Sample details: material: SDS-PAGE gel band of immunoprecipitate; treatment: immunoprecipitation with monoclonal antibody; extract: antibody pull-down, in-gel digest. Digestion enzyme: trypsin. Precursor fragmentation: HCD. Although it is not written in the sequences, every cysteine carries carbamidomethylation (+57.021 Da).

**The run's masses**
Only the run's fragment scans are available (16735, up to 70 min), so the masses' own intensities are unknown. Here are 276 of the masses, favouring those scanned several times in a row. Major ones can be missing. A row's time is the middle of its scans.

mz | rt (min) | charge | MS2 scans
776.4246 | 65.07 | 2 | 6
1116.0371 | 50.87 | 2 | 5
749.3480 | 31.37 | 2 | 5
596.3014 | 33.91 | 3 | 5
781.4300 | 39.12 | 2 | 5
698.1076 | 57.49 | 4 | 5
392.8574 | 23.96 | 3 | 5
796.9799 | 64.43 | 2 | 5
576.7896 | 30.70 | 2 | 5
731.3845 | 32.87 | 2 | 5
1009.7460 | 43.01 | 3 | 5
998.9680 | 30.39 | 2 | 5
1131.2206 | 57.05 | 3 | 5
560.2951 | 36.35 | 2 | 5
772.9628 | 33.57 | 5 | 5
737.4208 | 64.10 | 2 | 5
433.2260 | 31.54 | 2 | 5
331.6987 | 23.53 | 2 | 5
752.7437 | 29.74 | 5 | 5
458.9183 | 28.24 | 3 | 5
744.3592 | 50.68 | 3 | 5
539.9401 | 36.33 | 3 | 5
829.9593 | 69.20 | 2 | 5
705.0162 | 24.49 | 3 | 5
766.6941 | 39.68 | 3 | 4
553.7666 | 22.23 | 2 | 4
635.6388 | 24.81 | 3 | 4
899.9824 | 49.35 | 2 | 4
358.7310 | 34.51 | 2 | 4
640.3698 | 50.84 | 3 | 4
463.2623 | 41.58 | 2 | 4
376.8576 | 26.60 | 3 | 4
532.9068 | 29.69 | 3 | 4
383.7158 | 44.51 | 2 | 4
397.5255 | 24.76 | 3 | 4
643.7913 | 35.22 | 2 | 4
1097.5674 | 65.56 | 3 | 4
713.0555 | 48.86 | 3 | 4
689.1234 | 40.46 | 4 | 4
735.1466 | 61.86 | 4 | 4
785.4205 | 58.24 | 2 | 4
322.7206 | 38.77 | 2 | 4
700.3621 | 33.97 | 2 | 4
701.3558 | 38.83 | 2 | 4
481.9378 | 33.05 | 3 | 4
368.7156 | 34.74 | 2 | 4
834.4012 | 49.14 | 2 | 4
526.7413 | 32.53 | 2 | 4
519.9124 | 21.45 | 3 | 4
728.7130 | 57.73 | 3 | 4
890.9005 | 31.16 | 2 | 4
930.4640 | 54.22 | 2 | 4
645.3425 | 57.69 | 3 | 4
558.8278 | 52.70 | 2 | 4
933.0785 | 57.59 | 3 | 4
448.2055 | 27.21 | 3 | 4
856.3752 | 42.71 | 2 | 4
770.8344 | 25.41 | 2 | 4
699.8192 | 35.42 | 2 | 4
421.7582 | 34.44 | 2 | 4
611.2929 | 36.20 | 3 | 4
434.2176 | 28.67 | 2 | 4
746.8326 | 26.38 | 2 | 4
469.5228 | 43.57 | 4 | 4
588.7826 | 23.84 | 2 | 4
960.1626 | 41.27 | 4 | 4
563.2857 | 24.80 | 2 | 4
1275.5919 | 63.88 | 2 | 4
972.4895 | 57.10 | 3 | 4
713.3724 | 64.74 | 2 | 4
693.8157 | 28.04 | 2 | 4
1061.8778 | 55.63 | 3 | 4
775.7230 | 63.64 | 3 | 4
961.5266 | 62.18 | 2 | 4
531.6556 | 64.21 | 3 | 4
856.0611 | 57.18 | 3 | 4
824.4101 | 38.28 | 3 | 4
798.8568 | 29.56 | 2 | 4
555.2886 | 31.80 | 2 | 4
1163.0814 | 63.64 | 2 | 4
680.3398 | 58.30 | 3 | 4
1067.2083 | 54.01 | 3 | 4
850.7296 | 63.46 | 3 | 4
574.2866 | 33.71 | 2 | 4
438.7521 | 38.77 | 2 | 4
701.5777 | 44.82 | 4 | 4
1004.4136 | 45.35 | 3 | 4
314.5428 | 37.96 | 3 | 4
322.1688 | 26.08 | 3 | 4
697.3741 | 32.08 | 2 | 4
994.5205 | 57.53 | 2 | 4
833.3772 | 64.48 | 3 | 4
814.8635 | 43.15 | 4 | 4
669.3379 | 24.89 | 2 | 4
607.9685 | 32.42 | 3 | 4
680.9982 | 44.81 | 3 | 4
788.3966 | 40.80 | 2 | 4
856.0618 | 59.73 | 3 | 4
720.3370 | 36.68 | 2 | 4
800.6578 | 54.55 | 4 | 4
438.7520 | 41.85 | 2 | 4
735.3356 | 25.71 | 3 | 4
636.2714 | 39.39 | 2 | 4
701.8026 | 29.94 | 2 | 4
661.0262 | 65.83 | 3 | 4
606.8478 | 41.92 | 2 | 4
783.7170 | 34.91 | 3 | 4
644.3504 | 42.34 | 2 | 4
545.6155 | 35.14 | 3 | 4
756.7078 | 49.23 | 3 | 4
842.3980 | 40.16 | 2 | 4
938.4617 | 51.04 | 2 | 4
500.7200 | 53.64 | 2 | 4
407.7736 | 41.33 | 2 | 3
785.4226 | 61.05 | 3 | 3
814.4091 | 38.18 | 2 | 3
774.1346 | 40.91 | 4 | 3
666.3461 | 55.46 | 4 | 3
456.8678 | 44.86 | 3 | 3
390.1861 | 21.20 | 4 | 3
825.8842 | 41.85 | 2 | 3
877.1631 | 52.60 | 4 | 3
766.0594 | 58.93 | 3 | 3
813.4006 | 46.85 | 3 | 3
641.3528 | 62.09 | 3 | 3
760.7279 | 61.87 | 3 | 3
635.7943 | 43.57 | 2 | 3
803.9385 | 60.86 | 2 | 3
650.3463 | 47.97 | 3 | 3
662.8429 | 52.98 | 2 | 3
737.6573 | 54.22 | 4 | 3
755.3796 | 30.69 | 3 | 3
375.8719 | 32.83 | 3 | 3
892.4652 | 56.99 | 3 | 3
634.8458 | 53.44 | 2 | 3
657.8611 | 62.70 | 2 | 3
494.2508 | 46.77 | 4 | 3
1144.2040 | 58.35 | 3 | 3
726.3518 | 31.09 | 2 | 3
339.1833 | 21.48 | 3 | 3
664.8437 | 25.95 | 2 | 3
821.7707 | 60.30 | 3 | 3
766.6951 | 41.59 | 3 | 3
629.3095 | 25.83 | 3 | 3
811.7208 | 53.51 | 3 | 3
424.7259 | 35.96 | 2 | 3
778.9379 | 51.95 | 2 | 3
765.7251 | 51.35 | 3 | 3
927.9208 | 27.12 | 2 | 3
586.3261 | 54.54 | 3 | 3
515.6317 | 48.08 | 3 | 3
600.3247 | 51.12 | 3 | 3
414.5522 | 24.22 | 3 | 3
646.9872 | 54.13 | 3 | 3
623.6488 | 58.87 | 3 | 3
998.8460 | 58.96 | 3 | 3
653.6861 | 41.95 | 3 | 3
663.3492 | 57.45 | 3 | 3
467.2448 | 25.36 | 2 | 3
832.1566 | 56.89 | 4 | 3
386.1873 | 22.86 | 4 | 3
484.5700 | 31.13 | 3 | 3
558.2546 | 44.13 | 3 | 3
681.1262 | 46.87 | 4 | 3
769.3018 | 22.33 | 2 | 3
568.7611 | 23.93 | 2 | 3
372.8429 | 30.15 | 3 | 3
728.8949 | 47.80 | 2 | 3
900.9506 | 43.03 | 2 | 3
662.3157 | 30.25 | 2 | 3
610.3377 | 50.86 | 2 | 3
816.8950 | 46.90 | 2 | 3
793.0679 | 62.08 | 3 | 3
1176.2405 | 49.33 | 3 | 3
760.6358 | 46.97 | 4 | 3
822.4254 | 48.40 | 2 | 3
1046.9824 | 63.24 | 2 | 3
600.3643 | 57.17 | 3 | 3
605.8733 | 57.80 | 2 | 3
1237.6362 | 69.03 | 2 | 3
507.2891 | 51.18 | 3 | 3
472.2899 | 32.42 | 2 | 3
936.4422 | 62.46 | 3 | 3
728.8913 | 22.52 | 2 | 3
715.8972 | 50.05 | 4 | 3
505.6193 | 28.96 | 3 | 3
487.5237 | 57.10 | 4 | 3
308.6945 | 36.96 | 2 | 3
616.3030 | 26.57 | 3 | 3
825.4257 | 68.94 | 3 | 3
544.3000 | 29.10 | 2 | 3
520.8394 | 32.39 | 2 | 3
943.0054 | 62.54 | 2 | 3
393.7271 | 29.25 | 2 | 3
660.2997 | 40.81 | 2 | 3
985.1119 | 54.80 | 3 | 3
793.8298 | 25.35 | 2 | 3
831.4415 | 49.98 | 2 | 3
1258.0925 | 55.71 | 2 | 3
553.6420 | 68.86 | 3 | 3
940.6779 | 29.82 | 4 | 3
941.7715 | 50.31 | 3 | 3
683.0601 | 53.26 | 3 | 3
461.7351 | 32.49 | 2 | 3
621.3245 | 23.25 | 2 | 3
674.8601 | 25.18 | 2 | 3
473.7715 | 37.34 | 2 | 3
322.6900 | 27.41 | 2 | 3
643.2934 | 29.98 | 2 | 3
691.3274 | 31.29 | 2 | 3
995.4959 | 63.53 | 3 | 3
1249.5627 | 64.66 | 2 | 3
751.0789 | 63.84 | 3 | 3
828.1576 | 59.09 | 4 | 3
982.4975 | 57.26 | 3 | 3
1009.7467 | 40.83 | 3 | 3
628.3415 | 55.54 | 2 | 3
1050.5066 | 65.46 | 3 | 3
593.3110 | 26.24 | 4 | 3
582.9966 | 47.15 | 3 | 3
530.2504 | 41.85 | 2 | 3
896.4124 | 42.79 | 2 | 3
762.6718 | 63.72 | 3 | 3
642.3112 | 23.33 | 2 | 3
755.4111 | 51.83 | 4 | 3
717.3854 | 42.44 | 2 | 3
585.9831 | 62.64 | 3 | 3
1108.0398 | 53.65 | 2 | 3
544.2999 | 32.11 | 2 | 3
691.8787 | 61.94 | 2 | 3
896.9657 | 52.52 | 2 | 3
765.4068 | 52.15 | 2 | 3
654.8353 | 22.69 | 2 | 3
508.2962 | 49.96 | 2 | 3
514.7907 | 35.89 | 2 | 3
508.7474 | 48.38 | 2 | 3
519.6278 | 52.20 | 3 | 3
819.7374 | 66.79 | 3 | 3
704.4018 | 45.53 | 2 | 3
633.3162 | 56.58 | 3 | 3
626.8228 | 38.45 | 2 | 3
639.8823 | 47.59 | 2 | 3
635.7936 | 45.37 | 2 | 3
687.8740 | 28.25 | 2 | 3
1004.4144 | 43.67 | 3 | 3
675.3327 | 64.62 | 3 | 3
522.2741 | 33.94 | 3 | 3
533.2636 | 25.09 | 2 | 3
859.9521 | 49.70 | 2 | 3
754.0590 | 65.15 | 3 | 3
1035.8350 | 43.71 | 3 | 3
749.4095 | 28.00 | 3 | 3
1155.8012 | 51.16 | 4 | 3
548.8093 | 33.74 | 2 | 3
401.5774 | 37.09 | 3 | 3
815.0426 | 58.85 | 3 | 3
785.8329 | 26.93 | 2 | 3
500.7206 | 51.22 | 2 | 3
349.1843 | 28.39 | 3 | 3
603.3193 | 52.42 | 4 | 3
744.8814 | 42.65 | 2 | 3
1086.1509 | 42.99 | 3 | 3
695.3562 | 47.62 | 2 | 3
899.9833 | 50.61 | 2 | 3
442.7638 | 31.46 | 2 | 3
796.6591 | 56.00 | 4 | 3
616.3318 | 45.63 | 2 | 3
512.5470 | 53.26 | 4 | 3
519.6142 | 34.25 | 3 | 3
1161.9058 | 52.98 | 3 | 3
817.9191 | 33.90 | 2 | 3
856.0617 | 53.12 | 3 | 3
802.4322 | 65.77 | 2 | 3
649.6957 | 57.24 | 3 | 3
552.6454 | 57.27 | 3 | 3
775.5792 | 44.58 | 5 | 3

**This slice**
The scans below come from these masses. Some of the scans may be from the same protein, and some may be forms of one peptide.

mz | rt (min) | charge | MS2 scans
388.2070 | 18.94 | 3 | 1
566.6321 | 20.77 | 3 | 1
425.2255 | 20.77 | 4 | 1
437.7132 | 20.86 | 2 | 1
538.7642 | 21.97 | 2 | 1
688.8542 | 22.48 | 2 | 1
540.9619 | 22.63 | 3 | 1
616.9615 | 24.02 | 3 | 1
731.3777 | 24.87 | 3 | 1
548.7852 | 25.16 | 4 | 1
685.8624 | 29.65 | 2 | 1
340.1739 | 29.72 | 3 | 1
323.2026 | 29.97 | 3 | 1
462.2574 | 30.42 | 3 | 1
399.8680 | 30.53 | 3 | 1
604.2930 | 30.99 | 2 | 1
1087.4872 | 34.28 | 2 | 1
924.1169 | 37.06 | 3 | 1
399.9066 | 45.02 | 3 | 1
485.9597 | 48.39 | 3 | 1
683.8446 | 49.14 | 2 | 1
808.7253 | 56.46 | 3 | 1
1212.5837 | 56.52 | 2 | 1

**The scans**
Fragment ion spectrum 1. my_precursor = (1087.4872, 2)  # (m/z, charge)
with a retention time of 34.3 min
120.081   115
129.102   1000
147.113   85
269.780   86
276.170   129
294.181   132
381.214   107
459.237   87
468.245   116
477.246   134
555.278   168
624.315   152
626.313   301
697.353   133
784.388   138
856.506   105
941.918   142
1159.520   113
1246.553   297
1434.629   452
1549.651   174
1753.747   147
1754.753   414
Proposed peptides: {"KYQGWDIFADYADFCFK": "90%"}
Assignments: {"120.081": "Imm-F", "129.102": "y1-H2O", "147.113": "y1", "276.170": "y2-H2O", "294.181": "y2", "459.237": "b4-H2O", "477.246": "b4", "555.278": "b9^2", "941.918": "y15^2", "1754.753": "y14"}
Probable second peptide in the scan: SGFKGFDTSSSSSNSAASSSFK (2+), giving y3 381.214, y4 468.245, b6 624.315, y6 626.313, y7 697.353, y8 784.388, y12 1159.520, y13 1246.553, y15 1434.629, y18 1753.747

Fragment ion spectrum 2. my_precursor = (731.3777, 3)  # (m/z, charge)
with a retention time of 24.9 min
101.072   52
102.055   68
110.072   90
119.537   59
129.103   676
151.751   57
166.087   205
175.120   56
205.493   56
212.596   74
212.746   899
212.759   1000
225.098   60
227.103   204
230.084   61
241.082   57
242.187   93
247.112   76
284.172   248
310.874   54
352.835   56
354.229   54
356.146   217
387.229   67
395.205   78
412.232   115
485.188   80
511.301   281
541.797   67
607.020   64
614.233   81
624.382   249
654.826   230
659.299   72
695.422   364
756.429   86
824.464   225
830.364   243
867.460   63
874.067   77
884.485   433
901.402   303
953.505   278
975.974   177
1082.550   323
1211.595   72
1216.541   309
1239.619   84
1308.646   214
Proposed peptides: {"LKKEEQQPEEEEALVQHK": "99%"}
Assignments: {"101.072": "Imm-Q", "102.055": "Imm-E", "110.072": "Imm-H", "129.103": "y1-H2O", "227.103": "int(PE)", "242.187": "b2", "284.172": "y2", "356.146": "int(PEE)", "395.205": "y3-NH3", "412.232": "y3", "485.188": "int(PEEE)", "511.301": "y4", "614.233": "int(PEEEE)", "624.382": "y5", "654.826": "y11^2", "695.422": "y6", "756.429": "b6", "824.464": "y7", "867.460": "b7-NH3", "884.485": "b7", "953.505": "y8", "975.974": "y16^2", "1082.550": "y9", "1211.595": "y10", "1239.619": "b10", "1308.646": "y11"}

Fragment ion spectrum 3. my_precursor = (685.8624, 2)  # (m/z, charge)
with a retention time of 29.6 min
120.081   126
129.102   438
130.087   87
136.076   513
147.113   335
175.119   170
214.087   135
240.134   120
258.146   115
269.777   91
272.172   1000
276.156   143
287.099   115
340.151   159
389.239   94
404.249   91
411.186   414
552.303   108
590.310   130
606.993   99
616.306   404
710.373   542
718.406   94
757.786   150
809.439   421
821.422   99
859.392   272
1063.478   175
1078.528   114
Proposed peptides: {"[Gln->pyro-Glu]-QLDAEIKADKEK": "99%"}
Assignments: {"129.102": "y1-H2O", "130.087": "y1-NH3", "147.113": "y1", "258.146": "y2-H2O", "276.156": "y2", "340.151": "b3", "404.249": "y3", "411.186": "b4", "590.310": "y5", "718.406": "y6", "1078.528": "b10-NH3"}

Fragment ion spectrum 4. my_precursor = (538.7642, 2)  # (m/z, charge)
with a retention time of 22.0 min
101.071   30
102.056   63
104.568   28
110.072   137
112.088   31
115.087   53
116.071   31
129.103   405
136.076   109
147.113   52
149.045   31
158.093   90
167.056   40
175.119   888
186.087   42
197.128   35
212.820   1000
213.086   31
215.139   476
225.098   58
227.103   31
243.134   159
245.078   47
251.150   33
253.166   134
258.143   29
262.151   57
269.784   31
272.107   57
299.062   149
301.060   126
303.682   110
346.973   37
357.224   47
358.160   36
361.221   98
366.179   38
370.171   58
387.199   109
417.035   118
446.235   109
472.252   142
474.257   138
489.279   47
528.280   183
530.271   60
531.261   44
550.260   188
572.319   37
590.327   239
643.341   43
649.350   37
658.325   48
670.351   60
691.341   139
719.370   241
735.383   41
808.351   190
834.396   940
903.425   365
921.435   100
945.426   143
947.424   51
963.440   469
Proposed peptides: {"IEDETQVSR": "99%"}
Assignments: {"101.071": "Imm-Q", "102.056": "Imm-E", "112.088": "Imm-R-NH3", "158.093": "y1-NH3", "175.119": "y1", "215.139": "a2", "243.134": "b2", "245.078": "int(ED)", "262.151": "y2", "358.160": "b3", "361.221": "y3", "472.252": "y4-NH3", "489.279": "y4", "572.319": "y5-H2O", "590.327": "y5", "719.370": "y6", "834.396": "y7", "945.426": "y8-H2O", "963.440": "y8"}

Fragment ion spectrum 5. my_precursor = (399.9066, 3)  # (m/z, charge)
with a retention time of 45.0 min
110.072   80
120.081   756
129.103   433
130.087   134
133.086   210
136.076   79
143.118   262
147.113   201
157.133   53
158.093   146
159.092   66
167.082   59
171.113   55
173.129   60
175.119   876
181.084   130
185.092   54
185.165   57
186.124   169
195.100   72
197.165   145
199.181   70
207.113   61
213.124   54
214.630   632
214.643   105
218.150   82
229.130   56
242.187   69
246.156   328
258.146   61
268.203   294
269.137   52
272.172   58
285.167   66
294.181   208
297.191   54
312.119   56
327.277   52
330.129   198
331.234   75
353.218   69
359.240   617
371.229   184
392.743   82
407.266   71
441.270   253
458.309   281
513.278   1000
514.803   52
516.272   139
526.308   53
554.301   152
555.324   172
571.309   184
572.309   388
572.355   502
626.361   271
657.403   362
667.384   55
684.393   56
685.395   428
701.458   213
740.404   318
Proposed peptides: {"RQDLLNVLAR": "99%"}
Assignments: {"158.093": "y1-NH3", "175.119": "y1", "229.130": "y2-NH3", "246.156": "y2", "285.167": "b2", "359.240": "y3", "458.309": "y4", "513.278": "b4", "555.324": "y5-NH3", "572.355": "y5", "626.361": "b5", "740.404": "b6"}

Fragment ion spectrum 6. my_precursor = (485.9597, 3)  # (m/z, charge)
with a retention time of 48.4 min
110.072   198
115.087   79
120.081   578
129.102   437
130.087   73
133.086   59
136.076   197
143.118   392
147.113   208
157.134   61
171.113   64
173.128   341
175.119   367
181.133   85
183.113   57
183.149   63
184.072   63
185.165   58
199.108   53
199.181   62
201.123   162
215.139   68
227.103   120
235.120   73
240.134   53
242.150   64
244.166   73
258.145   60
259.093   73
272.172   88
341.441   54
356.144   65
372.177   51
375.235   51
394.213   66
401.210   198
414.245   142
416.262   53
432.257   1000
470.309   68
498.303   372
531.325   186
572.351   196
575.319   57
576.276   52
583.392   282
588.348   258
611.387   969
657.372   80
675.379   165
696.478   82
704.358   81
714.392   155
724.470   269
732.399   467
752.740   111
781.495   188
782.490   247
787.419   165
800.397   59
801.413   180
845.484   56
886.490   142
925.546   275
Proposed peptides: {"DRLLLLGSGVGTVR": "99%"}
Assignments: {"143.118": "int(LG-CO)", "171.113": "int(LG)", "173.128": "int(TV-CO)", "175.119": "y1", "183.113": "int(TV-H2O)", "201.123": "int(TV)", "240.134": "int(LGS-H2O)", "258.145": "int(LGS)", "375.235": "y3", "414.245": "y4-H2O", "432.257": "y4", "470.309": "a4", "498.303": "b4", "531.325": "y5", "583.392": "a5", "588.348": "y6", "611.387": "b5", "657.372": "y7-H2O", "675.379": "y7", "696.478": "a6", "714.392": "y8-H2O", "724.470": "b6", "732.399": "y8", "781.495": "b7", "845.484": "y9", "925.546": "b9"}

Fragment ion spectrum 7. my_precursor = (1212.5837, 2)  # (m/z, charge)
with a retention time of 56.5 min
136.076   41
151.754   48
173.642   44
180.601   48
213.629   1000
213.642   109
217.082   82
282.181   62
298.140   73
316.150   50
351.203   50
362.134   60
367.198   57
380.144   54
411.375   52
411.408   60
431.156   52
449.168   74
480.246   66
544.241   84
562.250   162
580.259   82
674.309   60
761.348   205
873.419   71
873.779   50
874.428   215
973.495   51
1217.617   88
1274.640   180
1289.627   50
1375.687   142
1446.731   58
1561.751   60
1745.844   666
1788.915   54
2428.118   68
Proposed peptides: {"VSEYSLPSDATGPFVLSGYSGYK": "99%"}
Assignments: {"136.076": "Imm-Y", "217.082": "int(SE)", "298.140": "b3-H2O", "316.150": "b3", "362.134": "int(SEY-H2O)", "367.198": "y3", "380.144": "int(SEY)", "674.309": "y6", "761.348": "y7", "873.419": "y17^2", "874.428": "y8", "973.495": "y9", "1217.617": "y11", "1274.640": "y12", "1375.687": "y13", "1446.731": "y14", "1561.751": "y15", "1745.844": "y17"}

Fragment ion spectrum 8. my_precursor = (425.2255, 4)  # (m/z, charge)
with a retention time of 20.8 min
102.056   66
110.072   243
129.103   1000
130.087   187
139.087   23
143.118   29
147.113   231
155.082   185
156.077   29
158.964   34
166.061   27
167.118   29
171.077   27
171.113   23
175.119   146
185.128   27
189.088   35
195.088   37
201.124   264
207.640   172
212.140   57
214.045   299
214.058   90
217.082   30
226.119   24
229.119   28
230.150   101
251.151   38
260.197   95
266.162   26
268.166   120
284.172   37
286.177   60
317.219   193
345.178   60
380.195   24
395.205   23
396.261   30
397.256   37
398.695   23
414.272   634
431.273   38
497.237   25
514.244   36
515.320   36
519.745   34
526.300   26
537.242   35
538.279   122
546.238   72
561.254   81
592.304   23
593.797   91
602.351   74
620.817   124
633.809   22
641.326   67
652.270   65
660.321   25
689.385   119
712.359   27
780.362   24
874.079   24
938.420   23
Proposed peptides: {"TKDLGHNDKSSTPGLK": "99%"}
Assignments: {"110.072": "Imm-H", "129.103": "y1-H2O", "130.087": "y1-NH3", "147.113": "y1", "207.640": "y4^2", "212.140": "b2-H2O", "230.150": "b2", "260.197": "y2", "268.166": "int(PGL)", "317.219": "y3", "345.178": "b3", "395.205": "y11^3", "396.261": "y4-H2O", "414.272": "y4", "515.320": "y5", "592.304": "y11^2", "602.351": "y6", "620.817": "y12^2", "633.809": "b12-H2O^2", "689.385": "y7"}

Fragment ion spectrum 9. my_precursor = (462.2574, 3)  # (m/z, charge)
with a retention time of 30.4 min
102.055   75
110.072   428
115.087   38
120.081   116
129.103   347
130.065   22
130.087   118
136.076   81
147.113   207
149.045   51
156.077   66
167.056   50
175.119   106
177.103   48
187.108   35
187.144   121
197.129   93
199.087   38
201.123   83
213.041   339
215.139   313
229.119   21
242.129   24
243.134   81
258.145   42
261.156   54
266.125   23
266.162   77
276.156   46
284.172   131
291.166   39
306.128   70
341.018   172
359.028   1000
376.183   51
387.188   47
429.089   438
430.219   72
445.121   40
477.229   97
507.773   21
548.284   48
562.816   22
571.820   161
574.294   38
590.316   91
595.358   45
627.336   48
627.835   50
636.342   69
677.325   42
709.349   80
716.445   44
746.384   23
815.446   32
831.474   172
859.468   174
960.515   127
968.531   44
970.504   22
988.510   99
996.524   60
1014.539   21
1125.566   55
Proposed peptides: {"LEDIYRPTIHK": "99%"}
Assignments: {"102.055": "Imm-E", "110.072": "Imm-H", "129.103": "y1-H2O", "130.087": "y1-NH3", "136.076": "Imm-Y", "147.113": "y1", "215.139": "a2", "243.134": "b2", "266.162": "y2-H2O", "284.172": "y2", "548.284": "int(DIYR)", "562.816": "y9-H2O^2", "571.820": "y9^2", "595.358": "y5", "627.336": "y10-H2O^2", "627.835": "y10-H2O^2 iso1", "636.342": "y10^2", "960.515": "a8", "970.504": "b8-H2O", "988.510": "b8"}

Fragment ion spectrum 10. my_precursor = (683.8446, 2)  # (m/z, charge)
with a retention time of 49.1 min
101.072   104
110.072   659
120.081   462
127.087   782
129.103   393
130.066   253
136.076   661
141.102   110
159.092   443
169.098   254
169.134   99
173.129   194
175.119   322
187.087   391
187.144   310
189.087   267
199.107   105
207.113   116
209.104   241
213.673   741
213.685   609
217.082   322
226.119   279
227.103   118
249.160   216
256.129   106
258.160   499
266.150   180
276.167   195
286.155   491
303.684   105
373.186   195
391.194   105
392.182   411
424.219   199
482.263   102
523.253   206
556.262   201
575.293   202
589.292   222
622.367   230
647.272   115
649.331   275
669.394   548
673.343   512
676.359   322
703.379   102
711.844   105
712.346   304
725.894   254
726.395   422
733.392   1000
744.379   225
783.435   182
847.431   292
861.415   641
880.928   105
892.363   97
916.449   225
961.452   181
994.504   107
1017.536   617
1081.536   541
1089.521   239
Proposed peptides: {"VWSFNPIM[Oxidation]QTK": "99%"}
Assignments: {"101.072": "Imm-Q", "120.081": "Imm-F", "129.103": "y1-H2O", "159.092": "Imm-W", "258.160": "a2", "286.155": "b2", "373.186": "b3", "424.219": "y7^2", "523.253": "y4", "669.394": "y6-CH4SO", "733.392": "y6", "783.435": "y7-CH4SO", "847.431": "y7", "994.504": "y8", "1017.536": "y9-CH4SO", "1081.536": "y9"}

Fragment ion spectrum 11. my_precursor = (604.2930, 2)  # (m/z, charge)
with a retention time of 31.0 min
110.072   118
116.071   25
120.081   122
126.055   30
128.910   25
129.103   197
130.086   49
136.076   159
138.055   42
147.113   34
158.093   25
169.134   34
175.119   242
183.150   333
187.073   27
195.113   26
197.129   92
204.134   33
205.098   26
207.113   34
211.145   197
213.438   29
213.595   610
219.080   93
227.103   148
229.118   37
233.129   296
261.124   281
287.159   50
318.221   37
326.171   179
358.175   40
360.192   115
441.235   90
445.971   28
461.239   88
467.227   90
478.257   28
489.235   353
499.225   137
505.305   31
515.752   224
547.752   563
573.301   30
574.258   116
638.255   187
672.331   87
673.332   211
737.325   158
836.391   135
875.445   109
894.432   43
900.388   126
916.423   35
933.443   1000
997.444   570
Proposed peptides: {"LPPYVSNM[Oxidation]DR": "99%"}
Assignments: {"136.076": "Imm-Y", "158.093": "y1-NH3", "175.119": "y1", "183.150": "a2", "211.145": "b2", "358.175": "int(PPY)", "360.192": "int(PYV)", "467.227": "y8-CH4SO^2", "499.225": "y8^2", "515.752": "y9-CH4SO^2", "547.752": "y9^2", "574.258": "y5-CH4SO", "638.255": "y5", "673.332": "y6-CH4SO", "737.325": "y6", "836.391": "y7-CH4SO", "900.388": "y7", "933.443": "y8-CH4SO", "997.444": "y8"}

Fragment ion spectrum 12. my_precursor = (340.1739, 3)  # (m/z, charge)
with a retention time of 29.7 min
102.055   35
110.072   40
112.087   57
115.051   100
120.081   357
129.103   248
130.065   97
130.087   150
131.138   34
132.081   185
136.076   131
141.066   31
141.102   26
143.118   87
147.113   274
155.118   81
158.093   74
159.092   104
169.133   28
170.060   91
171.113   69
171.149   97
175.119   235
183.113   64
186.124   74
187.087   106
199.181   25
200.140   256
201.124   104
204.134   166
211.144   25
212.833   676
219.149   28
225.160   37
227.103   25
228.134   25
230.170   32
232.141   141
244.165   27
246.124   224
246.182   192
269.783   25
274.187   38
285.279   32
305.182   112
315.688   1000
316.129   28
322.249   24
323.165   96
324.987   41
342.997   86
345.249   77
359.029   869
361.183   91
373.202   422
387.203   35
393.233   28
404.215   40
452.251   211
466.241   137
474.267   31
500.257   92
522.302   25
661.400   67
Proposed peptides: {"SWDLREGR": "99%"}
Assignments: {"102.055": "Imm-E", "112.087": "Imm-R-NH3", "158.093": "y1-NH3", "159.092": "Imm-W", "175.119": "y1", "232.141": "y2", "246.124": "a2", "315.688": "y5^2", "361.183": "y3", "373.202": "y6^2", "466.241": "y7^2", "500.257": "y4-NH3"}

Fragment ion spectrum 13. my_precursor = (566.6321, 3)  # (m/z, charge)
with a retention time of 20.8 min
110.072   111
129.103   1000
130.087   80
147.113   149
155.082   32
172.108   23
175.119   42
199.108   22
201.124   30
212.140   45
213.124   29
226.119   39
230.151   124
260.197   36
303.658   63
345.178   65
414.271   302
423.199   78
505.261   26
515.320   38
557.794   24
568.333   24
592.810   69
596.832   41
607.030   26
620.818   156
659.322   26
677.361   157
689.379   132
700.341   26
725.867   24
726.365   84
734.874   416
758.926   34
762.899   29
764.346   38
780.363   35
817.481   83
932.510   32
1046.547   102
The same neutral mass as scan 8, in a different charge state and at about the same time. Shared peaks include scan 8's b2, b3, y1, y2, y4, y5, y7 and y12^2.
Proposed peptides: {"TKDLGHNDKSSTPGLK": "99%"}
Assignments: {"110.072": "Imm-H", "129.103": "y1-H2O", "130.087": "y1-NH3", "147.113": "y1", "155.082": "int(PG)", "199.108": "int(TP)", "212.140": "b2-H2O", "213.124": "b2-NH3", "230.151": "b2", "260.197": "y2", "345.178": "b3", "414.271": "y4", "423.199": "int(DLGH)", "505.261": "b9^2", "515.320": "y5", "620.818": "y12^2", "677.361": "y13^2", "689.379": "y7", "725.867": "y14-H2O^2", "726.365": "y14-NH3^2", "734.874": "y14^2", "817.481": "y8", "932.510": "y9", "1046.547": "y10"}

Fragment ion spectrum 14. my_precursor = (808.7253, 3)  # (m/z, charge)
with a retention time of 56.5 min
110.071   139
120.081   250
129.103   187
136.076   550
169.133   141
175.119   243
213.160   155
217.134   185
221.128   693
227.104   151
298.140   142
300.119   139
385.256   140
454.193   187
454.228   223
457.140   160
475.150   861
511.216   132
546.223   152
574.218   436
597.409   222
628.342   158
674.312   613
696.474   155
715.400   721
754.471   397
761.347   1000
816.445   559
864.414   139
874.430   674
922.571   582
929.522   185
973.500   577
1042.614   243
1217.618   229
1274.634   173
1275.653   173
Same neutral mass as scan 7, in a different charge state and at about the same time. Recurring here: that scan's y6, y7, y8, y9, y11 and y12.
Proposed peptides: {"VSEYSLPSDATGPFVLSGYSGYK": "90%"}
Assignments: {"120.081": "Imm-F", "129.103": "y1-H2O", "136.076": "Imm-Y", "298.140": "b3-H2O", "300.119": "int(PSD)", "454.228": "y4", "674.312": "y6", "761.347": "y7", "864.414": "y17-H2O^2", "874.430": "y8", "973.500": "y9", "1217.618": "y11", "1274.634": "y12"}

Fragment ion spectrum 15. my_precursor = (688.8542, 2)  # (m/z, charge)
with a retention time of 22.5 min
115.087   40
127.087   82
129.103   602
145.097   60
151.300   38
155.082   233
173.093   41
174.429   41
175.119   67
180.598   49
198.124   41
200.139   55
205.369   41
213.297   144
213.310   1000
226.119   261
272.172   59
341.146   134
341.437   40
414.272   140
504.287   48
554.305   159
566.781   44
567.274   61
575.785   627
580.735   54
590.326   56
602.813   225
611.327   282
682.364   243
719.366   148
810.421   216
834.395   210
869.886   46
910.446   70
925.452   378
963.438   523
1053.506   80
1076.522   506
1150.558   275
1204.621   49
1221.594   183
Against scan 4, this peptide measures about 300.18 Da heavier. Shared peaks include scan 4's y1, y5, y6, y7 and y8.
Proposed peptides: {"TAKIEDETQVSR": "99%"}
Assignments: {"145.097": "a2", "155.082": "b2-H2O", "173.093": "b2", "175.119": "y1", "414.272": "b4", "590.326": "y5", "602.813": "y10^2", "719.366": "y6", "834.395": "y7", "963.438": "y8", "1076.522": "y9", "1204.621": "y10"}
Probable second peptide in the scan: GPAPQDQAGPGGAPR (2+), giving b3 226.119, y2 272.172, y6 554.305, y7 611.327, y8 682.364, y9 810.421, y10 925.452, y11 1053.506, y12 1150.558, y13 1221.594

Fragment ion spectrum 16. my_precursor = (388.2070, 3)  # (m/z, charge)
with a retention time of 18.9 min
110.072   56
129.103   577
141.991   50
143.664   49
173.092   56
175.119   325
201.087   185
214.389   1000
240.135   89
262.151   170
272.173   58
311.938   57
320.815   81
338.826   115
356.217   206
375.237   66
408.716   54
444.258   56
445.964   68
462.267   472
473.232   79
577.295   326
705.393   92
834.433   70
Proposed peptides: {"KAEEKDSLSR": "99%"}
Assignments: {"175.119": "y1", "262.151": "y2", "375.237": "y3", "408.716": "y7-H2O^2", "444.258": "y4-H2O", "462.267": "y4", "473.232": "y8-H2O^2", "577.295": "y5", "705.393": "y6", "834.433": "y7"}

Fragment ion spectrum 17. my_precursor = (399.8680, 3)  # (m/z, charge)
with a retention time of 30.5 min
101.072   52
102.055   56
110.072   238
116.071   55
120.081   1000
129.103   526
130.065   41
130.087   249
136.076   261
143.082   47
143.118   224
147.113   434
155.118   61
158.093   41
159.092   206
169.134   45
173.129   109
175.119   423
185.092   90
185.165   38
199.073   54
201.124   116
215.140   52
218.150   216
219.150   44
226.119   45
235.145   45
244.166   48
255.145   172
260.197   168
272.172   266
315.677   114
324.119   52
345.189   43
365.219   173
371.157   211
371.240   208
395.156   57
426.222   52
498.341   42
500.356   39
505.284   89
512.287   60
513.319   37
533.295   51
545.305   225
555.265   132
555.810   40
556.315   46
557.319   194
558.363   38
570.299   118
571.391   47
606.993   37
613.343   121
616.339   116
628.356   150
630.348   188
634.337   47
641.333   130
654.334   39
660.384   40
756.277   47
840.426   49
Proposed peptides: {"NDKAQEFFAK": "99%"}
Assignments: {"101.072": "Imm-Q", "102.055": "Imm-E", "120.081": "Imm-F", "129.103": "y1-H2O", "130.087": "y1-NH3", "147.113": "y1", "201.124": "y2-NH3", "218.150": "y2", "365.219": "y3", "512.287": "y4", "641.333": "y5", "840.426": "y7"}

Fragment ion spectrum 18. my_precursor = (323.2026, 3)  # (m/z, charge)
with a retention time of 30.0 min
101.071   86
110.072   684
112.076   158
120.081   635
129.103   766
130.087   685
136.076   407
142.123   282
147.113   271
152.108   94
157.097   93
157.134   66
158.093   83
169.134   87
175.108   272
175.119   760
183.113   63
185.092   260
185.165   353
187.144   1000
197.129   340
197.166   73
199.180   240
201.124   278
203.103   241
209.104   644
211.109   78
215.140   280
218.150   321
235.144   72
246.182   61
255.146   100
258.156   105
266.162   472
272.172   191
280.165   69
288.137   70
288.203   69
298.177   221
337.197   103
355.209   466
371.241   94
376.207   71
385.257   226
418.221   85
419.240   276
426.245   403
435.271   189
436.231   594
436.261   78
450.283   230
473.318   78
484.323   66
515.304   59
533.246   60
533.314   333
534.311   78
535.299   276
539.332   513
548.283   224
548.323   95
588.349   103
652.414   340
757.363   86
Proposed peptides: {"LTTLLAHKA": "99%"}
Assignments: {"110.072": "Imm-H", "187.144": "a2", "197.129": "b2-H2O", "201.124": "y2-NH3", "215.140": "b2", "218.150": "y2", "298.177": "b3-H2O", "337.197": "y3-H2O", "355.209": "y3", "419.240": "y8-NH3^2", "426.245": "y4", "435.271": "int(LLAH)", "450.283": "int(LAHK)", "539.332": "y5", "652.414": "y6"}

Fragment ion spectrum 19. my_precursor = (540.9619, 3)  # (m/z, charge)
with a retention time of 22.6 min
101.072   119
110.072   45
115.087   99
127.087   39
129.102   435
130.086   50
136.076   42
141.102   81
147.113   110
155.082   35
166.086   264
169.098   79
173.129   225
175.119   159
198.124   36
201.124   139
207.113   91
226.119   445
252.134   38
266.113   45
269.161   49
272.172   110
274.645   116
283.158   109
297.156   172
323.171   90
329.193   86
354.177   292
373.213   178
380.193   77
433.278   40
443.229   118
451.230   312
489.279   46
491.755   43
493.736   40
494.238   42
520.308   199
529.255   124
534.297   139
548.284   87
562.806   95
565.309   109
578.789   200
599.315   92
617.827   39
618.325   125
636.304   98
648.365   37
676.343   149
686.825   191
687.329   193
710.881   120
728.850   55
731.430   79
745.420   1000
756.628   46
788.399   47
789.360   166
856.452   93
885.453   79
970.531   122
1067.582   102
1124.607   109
Proposed peptides: {"LSPAQGPPQPQSSAKK": "99%"}
Assignments: {"101.072": "Imm-Q", "129.102": "y1-H2O", "130.086": "y1-NH3", "147.113": "y1", "173.129": "a2", "201.124": "b2", "252.134": "int(GPP)", "297.156": "int(PAQ)", "323.171": "int(PPQ)", "354.177": "int(QPQ)", "373.213": "y7^2", "380.193": "int(QGPP)", "433.278": "y4", "451.230": "int(PQPQ)", "520.308": "y5", "534.297": "y10^2", "548.284": "int(PPQPQ)", "562.806": "y11^2", "599.315": "int(PQSSAK)", "617.827": "y12-H2O^2", "618.325": "y12-NH3^2", "648.365": "y6", "710.881": "y14^2", "745.420": "y7", "856.452": "y8-NH3", "970.531": "y9", "1067.582": "y10", "1124.607": "y11"}

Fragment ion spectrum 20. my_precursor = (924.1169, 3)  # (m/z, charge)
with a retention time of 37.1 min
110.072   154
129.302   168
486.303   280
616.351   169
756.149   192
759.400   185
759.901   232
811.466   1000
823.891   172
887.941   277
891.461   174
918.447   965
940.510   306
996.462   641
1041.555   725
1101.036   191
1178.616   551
Proposed peptides: {"KPEASGPEAEPCPELHTEPVEPLTR": "90%"}
Assignments: {"110.072": "Imm-H", "486.303": "y4", "759.400": "y13^2", "759.901": "y13^2 iso1", "811.466": "y7", "887.941": "y15^2", "918.447": "precursor-NH3^3", "940.510": "y8", "996.462": "b10", "1041.555": "y9", "1101.036": "y19^2", "1178.616": "y10"}

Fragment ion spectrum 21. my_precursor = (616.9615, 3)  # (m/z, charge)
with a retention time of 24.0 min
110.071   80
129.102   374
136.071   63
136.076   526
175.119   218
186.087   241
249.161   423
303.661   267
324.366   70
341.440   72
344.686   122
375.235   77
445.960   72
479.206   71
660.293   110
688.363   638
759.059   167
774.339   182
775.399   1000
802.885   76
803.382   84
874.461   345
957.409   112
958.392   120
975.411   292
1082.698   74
Proposed peptides: {"ERESSANNSVSPSESLR": "90%"}
Assignments: {"175.119": "y1", "186.087": "int(AN)", "344.686": "y6^2", "375.235": "y3", "479.206": "b9-H2O^2", "660.293": "b6", "688.363": "y6", "774.339": "b7", "775.399": "y7", "874.461": "y8", "957.409": "b9-H2O", "958.392": "b9-NH3", "975.411": "b9"}

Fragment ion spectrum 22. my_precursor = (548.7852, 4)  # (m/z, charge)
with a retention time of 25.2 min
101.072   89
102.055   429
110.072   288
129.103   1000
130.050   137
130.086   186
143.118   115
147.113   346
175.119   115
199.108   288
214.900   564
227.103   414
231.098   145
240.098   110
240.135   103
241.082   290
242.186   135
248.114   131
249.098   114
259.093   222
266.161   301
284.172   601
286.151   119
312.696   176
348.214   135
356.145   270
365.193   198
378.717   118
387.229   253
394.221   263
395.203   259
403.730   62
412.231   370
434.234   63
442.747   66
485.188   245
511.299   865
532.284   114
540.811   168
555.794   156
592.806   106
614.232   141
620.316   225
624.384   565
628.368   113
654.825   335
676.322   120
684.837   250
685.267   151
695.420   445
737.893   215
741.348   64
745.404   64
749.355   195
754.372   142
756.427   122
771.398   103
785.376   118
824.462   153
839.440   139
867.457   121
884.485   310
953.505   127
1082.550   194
Same neutral mass as scan 2, in a different charge state and at about the same time. The peaks in common include scan 2's y3, y4, y5, y6, y7, y8, y9 and y11^2.
Proposed peptides: {"LKKEEQQPEEEEALVQHK": "99%"}
Assignments: {"101.072": "Imm-Q", "102.055": "Imm-E", "110.072": "Imm-H", "129.103": "y1-H2O", "130.086": "y1-NH3", "147.113": "y1", "199.108": "int(PE-CO)", "227.103": "int(PE)", "231.098": "int(EE-CO)", "241.082": "int(EE-H2O)", "242.186": "b2", "259.093": "int(EE)", "266.161": "y2-H2O", "284.172": "y2", "312.696": "y5^2", "348.214": "y6^2", "356.145": "int(PEE)", "365.193": "int(VQH)", "378.717": "b6^2", "394.221": "y3-H2O", "395.203": "y3-NH3", "403.730": "y7-H2O^2", "412.231": "y3", "434.234": "b7-NH3^2", "442.747": "b7^2", "485.188": "int(PEEE)", "511.299": "y4", "555.794": "b9^2", "614.232": "int(PEEEE)", "620.316": "b10^2", "624.384": "y5", "628.368": "b5", "654.825": "y11^2", "676.322": "b11-NH3^2", "684.837": "b11^2", "685.267": "int(PEEEEA)", "695.420": "y6", "749.355": "b12^2", "756.427": "b6", "824.462": "y7", "867.457": "b7-NH3", "884.485": "b7", "953.505": "y8", "1082.550": "y9"}

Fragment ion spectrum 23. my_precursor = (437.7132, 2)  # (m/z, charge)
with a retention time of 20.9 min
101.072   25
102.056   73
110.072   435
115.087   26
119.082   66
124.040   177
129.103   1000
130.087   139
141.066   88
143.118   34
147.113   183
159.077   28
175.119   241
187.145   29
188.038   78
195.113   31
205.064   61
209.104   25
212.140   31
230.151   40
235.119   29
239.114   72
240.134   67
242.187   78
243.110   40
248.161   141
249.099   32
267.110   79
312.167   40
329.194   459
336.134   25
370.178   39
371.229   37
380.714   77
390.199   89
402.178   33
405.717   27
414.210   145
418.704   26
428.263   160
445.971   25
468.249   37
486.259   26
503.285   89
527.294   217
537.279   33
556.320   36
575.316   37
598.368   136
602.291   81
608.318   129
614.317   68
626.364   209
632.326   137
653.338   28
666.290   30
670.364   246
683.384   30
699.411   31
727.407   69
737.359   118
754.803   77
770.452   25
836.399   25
Proposed peptides: {"GM[Oxidation]NQVPGR": "99%"}
Assignments: {"101.072": "Imm-Q", "141.066": "b2-CH4SO", "175.119": "y1", "205.064": "b2", "312.167": "y3-NH3", "329.194": "y3", "405.717": "precursor-CH4SO^2", "428.263": "y4", "556.320": "y5", "653.338": "y6-NH3", "670.364": "y6"}
Probable second peptide in the scan: RQELVTK (2+), giving y1 147.113, y2 248.161, b3 414.210, b4 527.294, b5 626.364, b6 727.407

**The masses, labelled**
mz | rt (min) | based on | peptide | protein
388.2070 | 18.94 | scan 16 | KAEEKDSLSR | TLE3
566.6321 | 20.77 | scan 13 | TKDLGHNDKSSTPGLK | TLE3
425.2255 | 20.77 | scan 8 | TKDLGHNDKSSTPGLK | TLE3
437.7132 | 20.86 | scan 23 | GM[Oxidation]NQVPGR | WDR91
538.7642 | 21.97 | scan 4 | IEDETQVSR | MED22
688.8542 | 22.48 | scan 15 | TAKIEDETQVSR | MED22
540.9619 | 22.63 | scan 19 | LSPAQGPPQPQSSAKK | WDR91
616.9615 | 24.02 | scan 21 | ERESSANNSVSPSESLR | TLE3
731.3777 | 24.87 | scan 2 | LKKEEQQPEEEEALVQHK | WDR91
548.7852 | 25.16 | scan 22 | LKKEEQQPEEEEALVQHK | WDR91
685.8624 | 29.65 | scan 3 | [Gln->pyro-Glu]-QLDAEIKADKEK | WDR91
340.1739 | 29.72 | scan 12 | SWDLREGR | TLE3 (or a close relative)
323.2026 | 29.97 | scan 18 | LTTLLAHKA | WDR91
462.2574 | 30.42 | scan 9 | LEDIYRPTIHK | WDR91
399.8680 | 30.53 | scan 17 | NDKAQEFFAK | WDR91
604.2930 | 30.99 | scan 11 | LPPYVSNM[Oxidation]DR | WDR91
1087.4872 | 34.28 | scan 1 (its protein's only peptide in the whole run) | KYQGWDIFADYADFCFK | Beta-glucosidase (A0A1D6L144) (rests on one peptide)
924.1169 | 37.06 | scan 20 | KPEASGPEAEPCPELHTEPVEPLTR | WDR91
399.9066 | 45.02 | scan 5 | RQDLLNVLAR | CCDC47
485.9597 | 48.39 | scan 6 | DRLLLLGSGVGTVR | WDR91
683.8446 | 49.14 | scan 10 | VWSFNPIM[Oxidation]QTK | WDR91
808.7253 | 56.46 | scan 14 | VSEYSLPSDATGPFVLSGYSGYK | WDR91
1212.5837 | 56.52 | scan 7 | VSEYSLPSDATGPFVLSGYSGYK | WDR91

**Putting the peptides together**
- Scans 2, 3, 6, 7, 9, 10, 11, 14, 17, 18, 19, 20, 22 and 23: 12 peptides of WD repeat-containing protein 91 (WDR91, A4D1P6, Homo sapiens). These scans cover residues 27-38, 76-86, 105-114, 209-236, 276-291, 355-379, 434-444, 463-476, 534-541, 640-662 and 739-747 of its 747 residues.
- Scans 4 and 15: 2 peptides of Mediator of RNA polymerase II transcription subunit 22 (MED22, Q15528, Homo sapiens). These scans cover residues 39-50 of its 200 residues.
- Scans 8, 12, 13, 16 and 21: 4 peptides of Transducin-like enhancer protein 3 (TLE3, Q04726, Homo sapiens). These scans cover residues 193-209, 228-237, 301-316 and 644-651 of its 772 residues. 1 of the peptides could also come from a close relative.